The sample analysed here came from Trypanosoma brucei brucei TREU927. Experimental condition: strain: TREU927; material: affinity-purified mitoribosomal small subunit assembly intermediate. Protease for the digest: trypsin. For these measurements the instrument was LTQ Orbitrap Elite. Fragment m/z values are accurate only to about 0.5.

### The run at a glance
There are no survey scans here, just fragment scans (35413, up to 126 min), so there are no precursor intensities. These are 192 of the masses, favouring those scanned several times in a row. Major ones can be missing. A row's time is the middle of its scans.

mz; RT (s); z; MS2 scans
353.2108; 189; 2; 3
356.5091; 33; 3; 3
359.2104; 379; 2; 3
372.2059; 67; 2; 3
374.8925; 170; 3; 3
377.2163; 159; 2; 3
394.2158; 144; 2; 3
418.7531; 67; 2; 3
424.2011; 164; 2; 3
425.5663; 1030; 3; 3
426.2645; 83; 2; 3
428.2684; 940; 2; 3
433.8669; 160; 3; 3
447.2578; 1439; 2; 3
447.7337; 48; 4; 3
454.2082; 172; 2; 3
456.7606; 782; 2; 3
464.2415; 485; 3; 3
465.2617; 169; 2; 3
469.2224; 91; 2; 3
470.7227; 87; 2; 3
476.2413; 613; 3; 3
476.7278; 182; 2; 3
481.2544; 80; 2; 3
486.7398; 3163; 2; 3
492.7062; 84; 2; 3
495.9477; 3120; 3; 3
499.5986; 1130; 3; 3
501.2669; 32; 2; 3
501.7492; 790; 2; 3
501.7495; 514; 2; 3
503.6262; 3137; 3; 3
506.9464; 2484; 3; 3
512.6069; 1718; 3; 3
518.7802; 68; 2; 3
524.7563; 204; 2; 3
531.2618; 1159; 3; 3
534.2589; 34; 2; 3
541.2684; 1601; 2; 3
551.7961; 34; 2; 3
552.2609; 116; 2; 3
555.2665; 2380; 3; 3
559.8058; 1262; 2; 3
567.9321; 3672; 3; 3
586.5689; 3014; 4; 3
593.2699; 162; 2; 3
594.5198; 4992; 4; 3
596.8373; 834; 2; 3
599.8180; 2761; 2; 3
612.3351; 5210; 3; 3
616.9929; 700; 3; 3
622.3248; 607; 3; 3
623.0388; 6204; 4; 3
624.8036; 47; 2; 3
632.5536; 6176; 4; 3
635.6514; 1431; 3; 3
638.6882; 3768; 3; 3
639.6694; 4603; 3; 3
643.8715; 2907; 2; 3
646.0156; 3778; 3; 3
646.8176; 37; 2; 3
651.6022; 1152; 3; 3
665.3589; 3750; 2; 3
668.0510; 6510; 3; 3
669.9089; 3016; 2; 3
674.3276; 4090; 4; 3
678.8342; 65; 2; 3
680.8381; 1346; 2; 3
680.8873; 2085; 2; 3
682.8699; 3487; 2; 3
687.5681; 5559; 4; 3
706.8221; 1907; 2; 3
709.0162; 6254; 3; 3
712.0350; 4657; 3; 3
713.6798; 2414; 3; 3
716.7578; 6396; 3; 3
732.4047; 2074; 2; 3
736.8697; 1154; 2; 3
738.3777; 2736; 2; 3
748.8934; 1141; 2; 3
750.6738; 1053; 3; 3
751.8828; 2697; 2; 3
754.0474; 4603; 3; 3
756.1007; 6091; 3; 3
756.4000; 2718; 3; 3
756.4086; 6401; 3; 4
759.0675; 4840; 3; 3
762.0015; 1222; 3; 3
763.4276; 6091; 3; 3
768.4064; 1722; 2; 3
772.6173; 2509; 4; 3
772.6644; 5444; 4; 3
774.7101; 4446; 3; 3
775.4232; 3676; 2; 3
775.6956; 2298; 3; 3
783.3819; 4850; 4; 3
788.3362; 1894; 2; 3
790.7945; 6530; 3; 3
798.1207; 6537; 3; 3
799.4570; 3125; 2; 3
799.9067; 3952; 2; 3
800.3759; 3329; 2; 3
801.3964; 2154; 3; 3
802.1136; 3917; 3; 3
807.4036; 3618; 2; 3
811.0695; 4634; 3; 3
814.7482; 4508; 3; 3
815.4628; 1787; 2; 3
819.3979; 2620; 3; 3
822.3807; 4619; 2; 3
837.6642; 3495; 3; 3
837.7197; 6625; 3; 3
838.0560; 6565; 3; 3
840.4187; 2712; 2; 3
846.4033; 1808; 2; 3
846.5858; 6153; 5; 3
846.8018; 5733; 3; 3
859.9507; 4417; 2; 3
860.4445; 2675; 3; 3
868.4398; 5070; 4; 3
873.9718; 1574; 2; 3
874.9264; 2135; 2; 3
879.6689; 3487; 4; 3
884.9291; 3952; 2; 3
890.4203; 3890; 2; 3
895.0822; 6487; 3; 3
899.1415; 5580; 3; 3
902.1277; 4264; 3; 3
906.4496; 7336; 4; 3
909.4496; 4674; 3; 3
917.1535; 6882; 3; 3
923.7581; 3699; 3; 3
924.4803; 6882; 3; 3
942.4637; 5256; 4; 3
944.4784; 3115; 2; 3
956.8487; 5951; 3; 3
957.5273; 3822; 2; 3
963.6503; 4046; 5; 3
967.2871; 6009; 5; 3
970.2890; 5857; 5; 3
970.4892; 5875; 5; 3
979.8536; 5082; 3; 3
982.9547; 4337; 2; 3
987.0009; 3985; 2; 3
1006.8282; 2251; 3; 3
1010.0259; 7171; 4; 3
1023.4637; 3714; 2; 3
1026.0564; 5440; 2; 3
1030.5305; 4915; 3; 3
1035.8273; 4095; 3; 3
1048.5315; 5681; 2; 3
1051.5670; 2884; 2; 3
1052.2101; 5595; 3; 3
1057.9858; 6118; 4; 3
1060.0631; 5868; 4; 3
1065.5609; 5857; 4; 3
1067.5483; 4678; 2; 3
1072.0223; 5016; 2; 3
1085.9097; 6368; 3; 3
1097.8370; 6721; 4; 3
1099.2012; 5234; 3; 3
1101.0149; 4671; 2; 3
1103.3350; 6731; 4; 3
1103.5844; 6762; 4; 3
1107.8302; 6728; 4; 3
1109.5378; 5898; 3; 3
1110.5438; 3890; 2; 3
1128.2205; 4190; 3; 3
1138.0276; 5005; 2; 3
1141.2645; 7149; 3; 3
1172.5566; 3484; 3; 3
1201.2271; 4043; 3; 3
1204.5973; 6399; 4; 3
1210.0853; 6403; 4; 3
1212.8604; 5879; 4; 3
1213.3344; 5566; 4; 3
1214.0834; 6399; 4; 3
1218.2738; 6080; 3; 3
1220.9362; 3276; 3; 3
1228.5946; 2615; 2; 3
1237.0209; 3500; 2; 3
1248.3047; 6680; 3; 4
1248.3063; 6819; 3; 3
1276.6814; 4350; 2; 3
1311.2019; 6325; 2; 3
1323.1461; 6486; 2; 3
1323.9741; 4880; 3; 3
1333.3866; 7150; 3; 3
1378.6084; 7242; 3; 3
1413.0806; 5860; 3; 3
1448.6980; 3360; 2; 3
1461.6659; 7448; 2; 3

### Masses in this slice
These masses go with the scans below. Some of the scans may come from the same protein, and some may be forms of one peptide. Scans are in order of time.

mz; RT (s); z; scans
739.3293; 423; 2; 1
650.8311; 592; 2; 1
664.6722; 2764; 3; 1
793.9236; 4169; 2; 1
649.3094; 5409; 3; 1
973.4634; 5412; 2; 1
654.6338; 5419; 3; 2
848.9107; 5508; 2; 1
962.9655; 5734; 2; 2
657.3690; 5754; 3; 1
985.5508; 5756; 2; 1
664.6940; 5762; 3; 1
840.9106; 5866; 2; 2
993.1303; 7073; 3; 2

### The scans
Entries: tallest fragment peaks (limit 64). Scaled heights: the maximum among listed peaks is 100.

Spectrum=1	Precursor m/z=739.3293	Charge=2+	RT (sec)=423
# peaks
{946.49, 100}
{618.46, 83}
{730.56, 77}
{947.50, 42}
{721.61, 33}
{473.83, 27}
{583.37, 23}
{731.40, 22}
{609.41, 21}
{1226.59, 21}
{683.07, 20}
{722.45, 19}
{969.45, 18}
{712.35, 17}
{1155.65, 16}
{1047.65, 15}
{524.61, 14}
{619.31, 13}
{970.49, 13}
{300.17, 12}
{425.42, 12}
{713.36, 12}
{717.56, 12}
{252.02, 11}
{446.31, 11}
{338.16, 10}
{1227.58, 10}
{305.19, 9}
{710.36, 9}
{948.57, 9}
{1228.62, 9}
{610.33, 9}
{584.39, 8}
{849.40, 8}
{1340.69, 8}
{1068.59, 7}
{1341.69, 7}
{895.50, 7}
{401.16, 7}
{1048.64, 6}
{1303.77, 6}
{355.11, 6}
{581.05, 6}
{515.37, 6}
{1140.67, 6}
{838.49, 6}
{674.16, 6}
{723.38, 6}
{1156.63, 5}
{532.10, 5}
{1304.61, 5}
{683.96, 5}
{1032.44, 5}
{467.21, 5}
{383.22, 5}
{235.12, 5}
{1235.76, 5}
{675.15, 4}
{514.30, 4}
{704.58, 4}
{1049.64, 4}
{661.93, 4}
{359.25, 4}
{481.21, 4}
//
Matched peaks: y2+ (338.16), y3+ (467.21), y5+ (710.36), y6+ (838.49), y7+ (969.45), y8+ (1068.59), y9+ (1155.65), y10+ (1226.59), y11+ (1340.69), b2+ (252.02), b10+ (1140.67), b11+ (1303.77), b2-NH3+ (235.12), b3-H2O+ (305.19), a5+ (481.21), precursor-H2O++ (730.56), y7+ iso1 (970.49), y9+ iso1 (1156.63), y10+ iso1 (1227.58), b11+ iso1 (1304.61), y11+ iso1 (1341.69)
Putative peptide: HNASVMQNEEYR [0.99]
Source protein: Uncharacterized protein (Tb11.02.2760, Q385Q8)

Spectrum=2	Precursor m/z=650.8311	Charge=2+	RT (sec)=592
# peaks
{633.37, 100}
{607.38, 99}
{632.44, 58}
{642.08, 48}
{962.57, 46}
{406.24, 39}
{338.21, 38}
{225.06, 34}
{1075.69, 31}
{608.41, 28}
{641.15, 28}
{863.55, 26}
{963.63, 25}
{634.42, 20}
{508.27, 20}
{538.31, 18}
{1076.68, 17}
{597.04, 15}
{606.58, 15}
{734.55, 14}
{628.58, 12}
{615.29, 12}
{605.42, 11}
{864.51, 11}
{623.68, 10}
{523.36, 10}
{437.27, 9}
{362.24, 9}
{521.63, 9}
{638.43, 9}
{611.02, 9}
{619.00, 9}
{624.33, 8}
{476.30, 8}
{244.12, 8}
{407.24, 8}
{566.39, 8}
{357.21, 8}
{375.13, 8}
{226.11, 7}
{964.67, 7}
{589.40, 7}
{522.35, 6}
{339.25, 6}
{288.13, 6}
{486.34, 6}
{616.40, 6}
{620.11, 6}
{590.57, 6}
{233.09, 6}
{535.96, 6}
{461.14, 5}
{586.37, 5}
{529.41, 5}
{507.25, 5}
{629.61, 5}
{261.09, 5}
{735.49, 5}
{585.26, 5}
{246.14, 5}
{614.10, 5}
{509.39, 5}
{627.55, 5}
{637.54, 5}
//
Matched peaks: y2+ (288.13), y4+ (476.30), y5+ (605.42), y6+ (734.55), y7+ (863.55), y8+ (962.57), y9+ (1075.69), b2+ (225.06), b3+ (338.21), b4+ (437.27), b5+ (566.39), y9++ or a5+ (538.31), y6+ iso1 (735.49), y7+ iso1 (864.51), y8+ iso1 (963.63), y9+ iso1 (1076.68)
Putative peptide: SHIVEEESTLR via the M+1 peak [0.99]
Source protein: Uncharacterized protein (Tb11.02.2760, Q385Q8)

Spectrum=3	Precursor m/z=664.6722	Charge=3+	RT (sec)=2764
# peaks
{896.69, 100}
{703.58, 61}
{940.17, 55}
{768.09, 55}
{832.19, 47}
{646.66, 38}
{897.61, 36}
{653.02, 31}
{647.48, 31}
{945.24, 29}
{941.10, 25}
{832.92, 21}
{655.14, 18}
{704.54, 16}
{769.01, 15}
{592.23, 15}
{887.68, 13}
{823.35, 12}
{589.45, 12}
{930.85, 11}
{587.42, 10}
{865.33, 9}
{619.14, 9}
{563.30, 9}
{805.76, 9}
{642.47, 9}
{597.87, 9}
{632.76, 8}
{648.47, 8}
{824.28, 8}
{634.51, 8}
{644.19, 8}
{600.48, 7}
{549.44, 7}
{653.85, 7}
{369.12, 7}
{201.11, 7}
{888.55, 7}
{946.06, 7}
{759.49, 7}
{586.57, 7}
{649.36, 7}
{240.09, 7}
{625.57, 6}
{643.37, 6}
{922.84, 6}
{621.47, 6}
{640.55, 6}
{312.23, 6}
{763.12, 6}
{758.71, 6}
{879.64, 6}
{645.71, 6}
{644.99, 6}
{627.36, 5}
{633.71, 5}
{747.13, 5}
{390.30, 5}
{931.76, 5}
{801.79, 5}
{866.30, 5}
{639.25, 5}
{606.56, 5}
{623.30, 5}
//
Matched peaks: y3+ (390.30), y10++ (589.45), y11++ (646.66), y12++ (703.58), y13++ (768.09), y14++ (832.19), y15++ (896.69), y16++ (940.17), b2+ (201.11), b5+ (587.42), y15-H2O++ (887.68), b3-H2O+ (312.23)
Putative peptide: LSEQEIDFLQQVGDSRK [0.99]
Source protein: Uncharacterized protein (Tb11.02.2760, Q385Q8)

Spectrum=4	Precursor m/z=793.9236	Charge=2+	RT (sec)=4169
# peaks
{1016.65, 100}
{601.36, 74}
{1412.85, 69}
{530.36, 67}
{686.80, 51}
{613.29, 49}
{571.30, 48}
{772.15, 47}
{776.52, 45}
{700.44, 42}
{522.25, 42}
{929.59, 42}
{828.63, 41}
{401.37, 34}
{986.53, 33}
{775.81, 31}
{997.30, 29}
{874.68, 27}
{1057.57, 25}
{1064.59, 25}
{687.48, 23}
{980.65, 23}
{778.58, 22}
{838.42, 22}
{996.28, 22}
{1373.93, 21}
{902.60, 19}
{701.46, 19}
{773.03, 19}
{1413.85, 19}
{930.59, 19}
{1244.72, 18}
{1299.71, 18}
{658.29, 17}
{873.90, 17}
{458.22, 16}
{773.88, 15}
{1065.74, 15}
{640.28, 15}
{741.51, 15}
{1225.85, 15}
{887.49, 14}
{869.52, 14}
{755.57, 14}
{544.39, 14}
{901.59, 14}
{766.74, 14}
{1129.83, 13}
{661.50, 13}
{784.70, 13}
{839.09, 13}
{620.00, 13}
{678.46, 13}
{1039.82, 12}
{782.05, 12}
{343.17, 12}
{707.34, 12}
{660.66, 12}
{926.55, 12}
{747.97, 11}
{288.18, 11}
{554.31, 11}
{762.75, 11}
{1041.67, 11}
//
Matched peaks: y2+ (288.18), y3+ (401.37), y4+ (530.36), y5+ (601.36), y6+ (700.44), y7+ (828.63), y8+ (929.59), y9+ (1016.65), y10+ (1129.83), y11+ (1244.72), y12++ (687.48), b3+ (343.17), b4+ (458.22), b5+ (571.30), b6+ (658.29), b8+ (887.49), b9+ (986.53), b10+ (1057.57), b12+ (1299.71), b13+ (1412.85), b5-NH3+ (554.31), b6-H2O+ (640.28), b8-H2O+ (869.52), y6+ iso1 (701.46), y8+ iso1 (930.59), b13+ iso1 (1413.85)
Putative peptide: NVEDLSTQVAELLR [0.99]
Source protein: Uncharacterized protein (Tb11.02.2760, Q385Q8)

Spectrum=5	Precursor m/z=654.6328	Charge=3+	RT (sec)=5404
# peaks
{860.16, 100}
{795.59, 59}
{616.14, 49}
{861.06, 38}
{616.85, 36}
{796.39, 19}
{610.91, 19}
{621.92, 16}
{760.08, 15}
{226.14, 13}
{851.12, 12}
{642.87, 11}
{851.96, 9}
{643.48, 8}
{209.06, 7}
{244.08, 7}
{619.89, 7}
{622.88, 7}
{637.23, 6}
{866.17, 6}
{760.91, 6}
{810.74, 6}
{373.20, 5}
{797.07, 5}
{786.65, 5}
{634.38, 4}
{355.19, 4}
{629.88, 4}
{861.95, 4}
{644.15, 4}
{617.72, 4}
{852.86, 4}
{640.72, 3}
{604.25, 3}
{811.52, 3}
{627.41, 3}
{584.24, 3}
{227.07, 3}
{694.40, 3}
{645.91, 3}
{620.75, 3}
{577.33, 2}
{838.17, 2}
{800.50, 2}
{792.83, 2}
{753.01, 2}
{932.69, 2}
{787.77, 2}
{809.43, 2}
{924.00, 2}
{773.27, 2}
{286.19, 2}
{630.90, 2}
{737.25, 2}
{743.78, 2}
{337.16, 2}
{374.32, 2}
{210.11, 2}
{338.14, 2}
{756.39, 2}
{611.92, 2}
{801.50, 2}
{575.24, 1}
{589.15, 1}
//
Matched peaks: b2+ (244.08), b3+ (373.20), b11++ (619.89), b13++ (753.01), y16-H2O++ (851.12), b2-H2O+ (226.14), b3-H2O+ (355.19), b11-H2O++ (610.91), b3+ iso1 (374.32)
Putative peptide: DKEAMENATTFLDLLGGV plus a calcium ion in place of two protons (+37.947 Da), site not determined [0.40]; none of these [0.60]
Source protein: Large ribosomal subunit protein bL21m (Tb07.5F10.440, Q57UP4), if the peptide is right

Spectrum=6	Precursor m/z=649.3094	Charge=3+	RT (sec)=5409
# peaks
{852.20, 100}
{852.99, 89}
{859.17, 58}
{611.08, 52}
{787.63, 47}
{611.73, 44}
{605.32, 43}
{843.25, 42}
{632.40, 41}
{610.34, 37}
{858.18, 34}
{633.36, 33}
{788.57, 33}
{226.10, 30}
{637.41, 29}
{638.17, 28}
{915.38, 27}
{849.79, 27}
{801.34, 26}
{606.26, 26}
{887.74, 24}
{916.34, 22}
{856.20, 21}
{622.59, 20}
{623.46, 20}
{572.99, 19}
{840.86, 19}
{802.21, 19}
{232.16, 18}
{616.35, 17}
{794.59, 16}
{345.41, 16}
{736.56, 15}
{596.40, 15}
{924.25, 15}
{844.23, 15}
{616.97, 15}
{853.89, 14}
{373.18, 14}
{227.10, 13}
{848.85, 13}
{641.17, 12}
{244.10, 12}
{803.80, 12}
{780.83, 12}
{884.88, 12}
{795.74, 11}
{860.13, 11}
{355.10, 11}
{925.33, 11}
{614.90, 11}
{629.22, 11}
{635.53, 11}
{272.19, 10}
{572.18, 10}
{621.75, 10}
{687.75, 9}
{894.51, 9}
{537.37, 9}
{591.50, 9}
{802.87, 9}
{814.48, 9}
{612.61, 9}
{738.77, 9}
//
Matched peaks: nothing assigned
Putative peptide: no reliable match

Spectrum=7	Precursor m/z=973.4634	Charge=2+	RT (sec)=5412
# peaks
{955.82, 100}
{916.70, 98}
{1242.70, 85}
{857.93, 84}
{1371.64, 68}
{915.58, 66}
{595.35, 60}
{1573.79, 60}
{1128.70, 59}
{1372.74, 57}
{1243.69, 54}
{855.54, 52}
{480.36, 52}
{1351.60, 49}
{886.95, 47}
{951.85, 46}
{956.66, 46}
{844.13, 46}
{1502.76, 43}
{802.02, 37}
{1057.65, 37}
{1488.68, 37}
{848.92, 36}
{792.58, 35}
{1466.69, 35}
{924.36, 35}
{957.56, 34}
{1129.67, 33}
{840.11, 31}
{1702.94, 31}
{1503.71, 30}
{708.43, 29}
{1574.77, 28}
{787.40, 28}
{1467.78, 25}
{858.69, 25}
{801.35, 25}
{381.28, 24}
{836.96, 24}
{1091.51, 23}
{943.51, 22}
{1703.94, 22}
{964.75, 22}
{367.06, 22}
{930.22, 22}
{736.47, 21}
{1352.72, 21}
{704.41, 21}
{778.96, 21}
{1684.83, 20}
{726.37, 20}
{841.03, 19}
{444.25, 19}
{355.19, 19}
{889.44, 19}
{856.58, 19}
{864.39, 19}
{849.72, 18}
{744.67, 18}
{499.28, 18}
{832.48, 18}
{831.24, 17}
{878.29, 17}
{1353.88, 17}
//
Matched peaks: y6+ (595.35), y7+ (708.43), y8+ (855.54), y10+ (1057.65), y11+ (1128.70), y12+ (1242.70), y13+ (1371.64), y14+ (1502.76), y15+ (1573.79), y16+ (1702.94), b4+ (444.25), b6+ (704.41), b8+ (889.44), b10+ (1091.51), b12+ (1351.60), b13+ (1488.68), b15++ (857.93), y16-H2O+ (1684.83), b3-H2O+ (355.19), b7-NH3+ (801.35), precursor-H2O++ (964.75), y8+ iso1 (856.58), y11+ iso1 (1129.67), y12+ iso1 (1243.69), b12+ iso1 (1352.72), y13+ iso1 (1372.74), y14+ iso1 (1503.71), y15+ iso1 (1574.77), y16+ iso1 (1703.94)
Putative peptide: DKEAMENATTFLDLLGGV, carrying a sodium ion in place of a proton (+21.982 Da) at an undetermined site [0.90]
Source protein: Large ribosomal subunit protein bL21m (Tb07.5F10.440, Q57UP4)

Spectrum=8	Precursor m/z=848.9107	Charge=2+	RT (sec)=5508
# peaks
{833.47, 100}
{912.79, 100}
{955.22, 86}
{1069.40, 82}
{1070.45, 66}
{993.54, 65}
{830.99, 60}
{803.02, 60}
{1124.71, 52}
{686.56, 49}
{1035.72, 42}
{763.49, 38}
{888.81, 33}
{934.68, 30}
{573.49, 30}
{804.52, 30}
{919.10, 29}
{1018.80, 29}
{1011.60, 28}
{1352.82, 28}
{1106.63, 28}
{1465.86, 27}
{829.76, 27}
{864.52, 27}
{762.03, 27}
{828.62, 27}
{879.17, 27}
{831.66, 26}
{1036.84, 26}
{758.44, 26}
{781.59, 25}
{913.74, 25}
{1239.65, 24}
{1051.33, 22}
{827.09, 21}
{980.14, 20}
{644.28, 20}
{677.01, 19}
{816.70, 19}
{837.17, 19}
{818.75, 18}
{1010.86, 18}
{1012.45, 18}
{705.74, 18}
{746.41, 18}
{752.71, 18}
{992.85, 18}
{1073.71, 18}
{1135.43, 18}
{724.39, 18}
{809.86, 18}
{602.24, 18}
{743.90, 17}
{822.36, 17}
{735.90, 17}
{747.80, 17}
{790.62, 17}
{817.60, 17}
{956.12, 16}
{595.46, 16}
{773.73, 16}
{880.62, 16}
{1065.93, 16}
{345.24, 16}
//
Matched peaks: y4+ (345.24), y6+ (573.49), y7+ (686.56), y8+ (833.47), y9+ (934.68), y10+ (1035.72), b7+ (763.49), b8+ (864.52), b9+ (1011.60), b10+ (1124.71), b11+ (1239.65), b12+ (1352.82), b13+ (1465.86), b7-NH3+ (746.41), b9-H2O+ (993.54), b10-H2O+ or y11+ (1106.63), b9+ iso1 (1012.45), y10+ iso1 (1036.84)
Putative peptide: EAM[Oxidation]ENATTFLDLLGGV [0.99]
Source protein: Large ribosomal subunit protein bL21m (Tb07.5F10.440, Q57UP4)

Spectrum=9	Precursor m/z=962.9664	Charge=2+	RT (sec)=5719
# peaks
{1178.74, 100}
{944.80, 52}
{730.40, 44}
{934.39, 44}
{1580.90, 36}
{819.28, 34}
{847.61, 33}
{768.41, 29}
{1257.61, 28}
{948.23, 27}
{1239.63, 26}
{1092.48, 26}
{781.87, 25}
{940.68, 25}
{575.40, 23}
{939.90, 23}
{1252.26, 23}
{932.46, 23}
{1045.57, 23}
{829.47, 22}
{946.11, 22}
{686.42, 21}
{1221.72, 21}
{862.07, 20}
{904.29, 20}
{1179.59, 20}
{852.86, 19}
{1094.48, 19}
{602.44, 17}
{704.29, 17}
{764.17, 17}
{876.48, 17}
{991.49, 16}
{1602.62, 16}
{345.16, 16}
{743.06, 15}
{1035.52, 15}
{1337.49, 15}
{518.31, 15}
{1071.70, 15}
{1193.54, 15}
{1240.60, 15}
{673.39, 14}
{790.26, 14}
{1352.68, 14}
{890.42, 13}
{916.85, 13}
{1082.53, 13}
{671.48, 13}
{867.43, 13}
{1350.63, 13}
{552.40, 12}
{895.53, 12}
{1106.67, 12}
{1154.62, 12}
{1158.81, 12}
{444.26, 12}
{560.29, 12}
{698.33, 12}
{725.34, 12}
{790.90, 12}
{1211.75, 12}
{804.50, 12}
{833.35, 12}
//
Relative to scan 7, the neutral mass is about 20.99 Da lighter. Recurring here: that scan's b4+ and b6+. Shifted by that mass, divided by the ion's charge: that scan's b15++ to 847.61, y12+ to 1221.72, y13+ to 1350.63.
Matched peaks: y8+ (833.35), y9+ (934.39), y10+ (1035.52), y11+ (1106.67), y12+ (1221.72), y13+ (1350.63), b4+ (444.26), b5+ (575.40), b6+ (704.29), b7+ (819.28), b8+ (890.42), b9+ (991.49), b10+ (1092.48), b11+ (1239.63), b12+ (1352.68), b14+ (1580.90), b15++ (847.61), y4+ or a3+ (345.16), y7+ or b6-H2O+ (686.42), b11+ iso1 (1240.60)
Putative peptide: DKEAMEN[Deamidated]ATTFLDLLGGV [0.98]
Source protein: Large ribosomal subunit protein bL21m (Tb07.5F10.440, Q57UP4)

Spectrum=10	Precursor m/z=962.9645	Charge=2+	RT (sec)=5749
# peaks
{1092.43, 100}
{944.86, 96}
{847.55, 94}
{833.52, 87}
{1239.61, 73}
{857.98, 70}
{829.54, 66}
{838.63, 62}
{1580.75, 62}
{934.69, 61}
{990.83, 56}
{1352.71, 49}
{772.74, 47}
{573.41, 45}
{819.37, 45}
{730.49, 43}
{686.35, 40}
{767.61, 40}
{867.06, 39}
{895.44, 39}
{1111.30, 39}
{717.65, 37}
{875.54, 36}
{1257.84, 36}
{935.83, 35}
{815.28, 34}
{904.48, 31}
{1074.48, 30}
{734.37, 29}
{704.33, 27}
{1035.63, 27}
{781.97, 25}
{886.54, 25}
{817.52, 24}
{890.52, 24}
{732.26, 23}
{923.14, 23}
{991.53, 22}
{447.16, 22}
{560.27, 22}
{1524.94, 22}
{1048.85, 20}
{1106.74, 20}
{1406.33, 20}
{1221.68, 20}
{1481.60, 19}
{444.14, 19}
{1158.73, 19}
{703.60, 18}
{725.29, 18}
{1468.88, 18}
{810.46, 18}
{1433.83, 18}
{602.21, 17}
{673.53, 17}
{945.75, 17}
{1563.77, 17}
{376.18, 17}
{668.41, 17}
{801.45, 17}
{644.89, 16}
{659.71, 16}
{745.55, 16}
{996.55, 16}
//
Same precursor as scan 9. The peaks in common include scan 9's b12+, b14+, b15++, y8+, y9+, y10+, y11+ and y12+.
Matched peaks: y6+ (573.41), y8+ (833.52), y9+ (934.69), y10+ (1035.63), y11+ (1106.74), y12+ (1221.68), b4+ (444.14), b6+ (704.33), b7+ (819.37), b8+ (890.52), b9+ (991.53), b10+ (1092.43), b11+ (1239.61), b12+ (1352.71), b13++ (734.37), b14+ (1580.75), b15++ (847.55), b17++ (904.48), y7-H2O+ (668.41), b7-H2O+ (801.45), b10-H2O+ (1074.48), b14-NH3+ (1563.77), y7+ or b6-H2O+ (686.35), y9+ iso1 (935.83)
Putative peptide: DKEAMEN[Deamidated]ATTFLDLLGGV [0.98]
Source protein: Large ribosomal subunit protein bL21m (Tb07.5F10.440, Q57UP4)

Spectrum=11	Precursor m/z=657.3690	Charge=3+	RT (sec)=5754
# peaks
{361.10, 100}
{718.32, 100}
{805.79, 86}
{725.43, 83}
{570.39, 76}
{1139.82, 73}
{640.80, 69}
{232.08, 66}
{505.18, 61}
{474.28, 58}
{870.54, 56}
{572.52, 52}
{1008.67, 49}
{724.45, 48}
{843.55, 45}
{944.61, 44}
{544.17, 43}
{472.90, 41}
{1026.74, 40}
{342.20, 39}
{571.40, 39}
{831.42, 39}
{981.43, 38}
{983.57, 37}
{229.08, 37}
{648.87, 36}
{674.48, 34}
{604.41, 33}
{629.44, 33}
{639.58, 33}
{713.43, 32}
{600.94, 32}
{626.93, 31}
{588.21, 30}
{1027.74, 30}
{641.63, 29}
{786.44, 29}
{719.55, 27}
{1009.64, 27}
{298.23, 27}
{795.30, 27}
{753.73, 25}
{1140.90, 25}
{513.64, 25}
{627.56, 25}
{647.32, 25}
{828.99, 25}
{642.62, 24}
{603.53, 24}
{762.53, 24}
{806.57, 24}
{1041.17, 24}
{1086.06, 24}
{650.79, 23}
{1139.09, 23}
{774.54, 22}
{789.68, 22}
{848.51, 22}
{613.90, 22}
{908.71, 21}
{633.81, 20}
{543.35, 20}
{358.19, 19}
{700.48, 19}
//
Matched peaks: y2+ (232.08), y3+ (361.10), y4+ (474.28), y5+ (603.53), y6+ (718.32), y7+ (831.42), y8+ (944.61), b3+ (298.23), b10+ (1026.74), b11+ (1139.82), b11++ (570.39), b12++ (626.93), b15++ (805.79), b10+ iso1 (1027.74), b11+ iso1 (1140.90)
Putative peptide: AILVQDLSSVIIDELEGR [0.90]
Source protein: Uncharacterized protein (Tb11.02.2760, Q385Q8)

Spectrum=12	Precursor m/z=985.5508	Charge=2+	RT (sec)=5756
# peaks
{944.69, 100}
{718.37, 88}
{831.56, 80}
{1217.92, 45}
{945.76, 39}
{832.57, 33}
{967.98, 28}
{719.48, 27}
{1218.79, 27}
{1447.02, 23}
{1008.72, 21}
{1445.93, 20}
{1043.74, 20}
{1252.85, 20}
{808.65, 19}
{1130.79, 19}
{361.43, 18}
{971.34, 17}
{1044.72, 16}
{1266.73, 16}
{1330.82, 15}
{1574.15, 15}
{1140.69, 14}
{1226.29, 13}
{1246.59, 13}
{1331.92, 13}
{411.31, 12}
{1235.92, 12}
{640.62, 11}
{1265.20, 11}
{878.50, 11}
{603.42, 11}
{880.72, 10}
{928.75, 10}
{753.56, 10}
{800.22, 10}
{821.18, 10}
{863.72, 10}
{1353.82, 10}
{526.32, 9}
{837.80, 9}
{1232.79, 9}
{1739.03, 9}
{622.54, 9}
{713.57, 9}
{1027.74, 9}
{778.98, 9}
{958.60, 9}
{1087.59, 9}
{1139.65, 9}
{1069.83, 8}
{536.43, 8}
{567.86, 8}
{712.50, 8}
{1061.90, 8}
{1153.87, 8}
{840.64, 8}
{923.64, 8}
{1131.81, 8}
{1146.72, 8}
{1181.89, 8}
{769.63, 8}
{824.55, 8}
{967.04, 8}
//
The same neutral mass as scan 11, at another charge and at about the same time. The peaks in common include scan 11's b11+, y3+, y5+, y6+, y7+ and y8+.
Matched peaks: y3+ (361.43), y5+ (603.42), y6+ (718.37), y7+ (831.56), y8+ (944.69), y9+ (1043.74), y10+ (1130.79), y11+ (1217.92), y12+ (1330.82), y13+ (1445.93), y14+ (1574.15), b6+ (640.62), b7+ (753.56), b8+ (840.64), b11+ (1139.65), b12+ (1252.85), b16+ (1739.03), b6-H2O+ (622.54), b10-H2O+ (1008.72), b12-NH3+ (1235.92), y6+ iso1 (719.48), y7+ iso1 (832.57), y8+ iso1 (945.76), y9+ iso1 (1044.72), y10+ iso1 (1131.81), y11+ iso1 (1218.79), y12+ iso1 (1331.92)
Putative peptide: AILVQDLSSVIIDELEGR [0.90]
Source protein: Uncharacterized protein (Tb11.02.2760, Q385Q8)

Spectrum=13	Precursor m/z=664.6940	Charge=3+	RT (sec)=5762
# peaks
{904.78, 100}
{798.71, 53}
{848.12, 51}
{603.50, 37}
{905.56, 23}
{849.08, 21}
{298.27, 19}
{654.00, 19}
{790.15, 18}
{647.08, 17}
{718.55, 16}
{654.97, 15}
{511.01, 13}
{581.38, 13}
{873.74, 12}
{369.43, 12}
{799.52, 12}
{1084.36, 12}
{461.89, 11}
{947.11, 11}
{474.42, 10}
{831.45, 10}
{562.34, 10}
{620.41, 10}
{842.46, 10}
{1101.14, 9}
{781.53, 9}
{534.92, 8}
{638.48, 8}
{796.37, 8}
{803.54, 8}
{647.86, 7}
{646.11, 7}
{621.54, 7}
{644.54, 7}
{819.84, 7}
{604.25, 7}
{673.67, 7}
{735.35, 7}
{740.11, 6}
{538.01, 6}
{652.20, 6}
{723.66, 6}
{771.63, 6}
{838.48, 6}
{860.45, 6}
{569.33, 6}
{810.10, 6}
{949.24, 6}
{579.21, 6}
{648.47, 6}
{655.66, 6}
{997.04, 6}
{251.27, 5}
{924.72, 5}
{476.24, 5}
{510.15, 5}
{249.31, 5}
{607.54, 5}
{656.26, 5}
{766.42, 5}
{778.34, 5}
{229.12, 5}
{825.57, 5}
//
Matched peaks: y4+ (474.42), y5+ (603.50), y6+ (718.55), y7+ (831.45), y14++ (798.71), y15++ (848.12), y16++ (904.78), b3+ (298.27), b11++ (581.38), b6-H2O+ (644.54), a4+ (369.43)
Putative peptide: AILVQDLSSVIIDELEGR + a sodium ion in place of a proton (+21.982 Da) (site open) [0.40]; none of these [0.60]
Source protein: Uncharacterized protein (Tb11.02.2760, Q385Q8), if the peptide is right

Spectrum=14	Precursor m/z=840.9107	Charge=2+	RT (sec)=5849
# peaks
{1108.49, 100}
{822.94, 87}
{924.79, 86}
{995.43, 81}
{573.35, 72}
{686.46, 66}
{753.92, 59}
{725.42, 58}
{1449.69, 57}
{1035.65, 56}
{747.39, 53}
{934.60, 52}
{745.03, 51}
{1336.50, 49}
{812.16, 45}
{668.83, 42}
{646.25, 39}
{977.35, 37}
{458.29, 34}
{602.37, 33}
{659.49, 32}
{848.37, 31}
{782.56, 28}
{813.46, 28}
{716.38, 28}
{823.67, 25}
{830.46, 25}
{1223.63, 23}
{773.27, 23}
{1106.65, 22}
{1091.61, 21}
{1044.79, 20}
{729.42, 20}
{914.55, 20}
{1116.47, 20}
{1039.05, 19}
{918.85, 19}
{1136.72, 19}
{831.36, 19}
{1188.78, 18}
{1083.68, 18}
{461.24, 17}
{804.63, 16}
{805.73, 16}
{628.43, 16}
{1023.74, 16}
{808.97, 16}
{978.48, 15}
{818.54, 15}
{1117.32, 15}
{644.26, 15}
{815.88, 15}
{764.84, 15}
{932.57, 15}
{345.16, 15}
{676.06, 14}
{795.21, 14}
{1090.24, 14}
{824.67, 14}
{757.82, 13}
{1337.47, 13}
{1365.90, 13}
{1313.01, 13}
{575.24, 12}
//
Relative to scan 8, this peptide measures about 16.00 Da lighter. Shared peaks include scan 8's y4+, y6+, y7+, y9+ and y10+. Shifted by that mass: that scan's b7+ to 747.39, b8+ to 848.37, b9+ to 995.43, b10+ to 1108.49, b11+ to 1223.63.
Matched peaks: y4+ (345.16), y5+ (458.29), y6+ (573.35), y7+ (686.46), y9+ (934.60), y10+ (1035.65), y11+ (1106.65), b4+ (461.24), b5+ (575.24), b6+ (646.25), b7+ (747.39), b8+ (848.37), b9+ (995.43), b10+ (1108.49), b11+ (1223.63), b12+ (1336.50), b13+ (1449.69), b7-H2O+ (729.42), b12+ iso1 (1337.47)
Putative peptide: EAMENATTFLDLLGGV [0.99]
Source protein: Large ribosomal subunit protein bL21m (Tb07.5F10.440, Q57UP4)

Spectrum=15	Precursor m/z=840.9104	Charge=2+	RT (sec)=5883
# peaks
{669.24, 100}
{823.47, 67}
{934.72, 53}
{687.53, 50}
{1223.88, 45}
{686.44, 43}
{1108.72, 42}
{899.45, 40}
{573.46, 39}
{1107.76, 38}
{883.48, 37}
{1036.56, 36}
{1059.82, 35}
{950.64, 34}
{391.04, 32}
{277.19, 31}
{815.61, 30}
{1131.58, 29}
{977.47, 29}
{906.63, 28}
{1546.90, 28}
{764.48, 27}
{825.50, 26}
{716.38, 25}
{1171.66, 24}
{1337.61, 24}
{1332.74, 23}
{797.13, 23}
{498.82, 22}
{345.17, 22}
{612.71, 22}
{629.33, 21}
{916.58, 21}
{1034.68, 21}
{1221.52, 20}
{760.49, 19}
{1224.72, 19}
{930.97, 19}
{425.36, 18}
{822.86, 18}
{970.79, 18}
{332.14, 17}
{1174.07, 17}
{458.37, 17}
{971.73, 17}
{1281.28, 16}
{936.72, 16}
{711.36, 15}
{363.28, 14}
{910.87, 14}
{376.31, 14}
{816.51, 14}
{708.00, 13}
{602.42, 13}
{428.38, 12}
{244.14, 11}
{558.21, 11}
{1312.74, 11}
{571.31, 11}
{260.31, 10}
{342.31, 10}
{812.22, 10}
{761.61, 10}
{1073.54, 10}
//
Same precursor as scan 14. Recurring here: scan 14's b10+, b11+, y4+, y5+, y6+, y7+ and y9+.
Matched peaks: y4+ (345.17), y5+ (458.37), y6+ (573.46), y7+ (686.44), y9+ (934.72), b3+ (332.14), b10+ (1108.72), b11+ (1223.88), y9-H2O+ (916.58), y13-NH3+ (1332.74), b5-NH3+ (558.21), b6-NH3+ (629.33), b9-H2O+ (977.47), b15-NH3+ (1546.90), b11+ iso1 (1224.72)
Putative peptide: EAMENATTFLDLLGGV [0.90]
Source protein: Large ribosomal subunit protein bL21m (Tb07.5F10.440, Q57UP4)

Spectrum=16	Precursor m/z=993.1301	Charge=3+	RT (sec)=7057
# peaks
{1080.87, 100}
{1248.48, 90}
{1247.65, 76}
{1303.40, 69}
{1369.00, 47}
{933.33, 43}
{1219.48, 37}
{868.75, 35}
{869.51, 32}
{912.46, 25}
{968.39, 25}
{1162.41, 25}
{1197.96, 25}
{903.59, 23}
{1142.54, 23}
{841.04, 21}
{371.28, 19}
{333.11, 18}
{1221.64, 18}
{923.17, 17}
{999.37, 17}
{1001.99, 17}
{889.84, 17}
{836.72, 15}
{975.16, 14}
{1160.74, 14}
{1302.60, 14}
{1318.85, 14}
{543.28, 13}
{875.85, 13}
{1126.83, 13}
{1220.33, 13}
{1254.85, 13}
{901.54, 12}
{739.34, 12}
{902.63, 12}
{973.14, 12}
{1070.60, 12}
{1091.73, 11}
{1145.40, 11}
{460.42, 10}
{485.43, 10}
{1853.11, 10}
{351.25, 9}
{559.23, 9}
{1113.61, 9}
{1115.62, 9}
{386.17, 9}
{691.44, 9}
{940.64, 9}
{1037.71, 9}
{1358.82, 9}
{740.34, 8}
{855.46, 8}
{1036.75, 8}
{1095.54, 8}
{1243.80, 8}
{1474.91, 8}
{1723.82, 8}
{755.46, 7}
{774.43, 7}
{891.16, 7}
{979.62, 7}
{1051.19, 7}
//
Matched peaks: nothing assigned
Putative peptide: unassigned

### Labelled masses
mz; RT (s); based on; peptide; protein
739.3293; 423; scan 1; HNASVMQNEEYR; Uncharacterized protein (Q385Q8)
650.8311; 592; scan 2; SHIVEEESTLR via the M+1 peak; Uncharacterized protein (Q385Q8)
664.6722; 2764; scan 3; LSEQEIDFLQQVGDSRK; Uncharacterized protein (Q385Q8)
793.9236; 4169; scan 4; NVEDLSTQVAELLR; Uncharacterized protein (Q385Q8)
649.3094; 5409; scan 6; unassigned; -
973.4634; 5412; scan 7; DKEAMENATTFLDLLGGV with a sodium ion in place of a proton (+21.982 Da); the site is not settled; Tb07.5F10.440
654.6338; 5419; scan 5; DKEAMENATTFLDLLGGV, carrying a calcium ion in place of two protons (+37.947 Da) at an undetermined site (only a guess); Tb07.5F10.440, if the peptide is right
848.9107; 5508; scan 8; EAM[Oxidation]ENATTFLDLLGGV; Tb07.5F10.440
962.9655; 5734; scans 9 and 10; DKEAMEN[Deamidated]ATTFLDLLGGV; Tb07.5F10.440
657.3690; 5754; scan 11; AILVQDLSSVIIDELEGR; Uncharacterized protein (Q385Q8)
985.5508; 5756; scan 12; AILVQDLSSVIIDELEGR; Uncharacterized protein (Q385Q8)
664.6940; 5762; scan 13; AILVQDLSSVIIDELEGR and a sodium ion in place of a proton (+21.982 Da), position not fixed by the fragments (only a guess); Uncharacterized protein (Q385Q8), if the peptide is right
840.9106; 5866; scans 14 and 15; EAMENATTFLDLLGGV; Tb07.5F10.440
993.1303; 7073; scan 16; unassigned; -

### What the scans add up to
- Scans 1, 2, 3, 4, 11 and 12: 5 peptides of Uncharacterized protein (Tb11.02.2760, Q385Q8). These scans cover residues 130-158, 248-259, 313-326 and 516-532 of its 966 residues. Scan 13 may belong here too.
- Scans 7, 8, 9, 10, 14 and 15: 2 peptides of Large ribosomal subunit protein bL21m (Tb07.5F10.440, Q57UP4). These scans cover residues 171-188 of its 188 residues. Scan 5 may belong here too.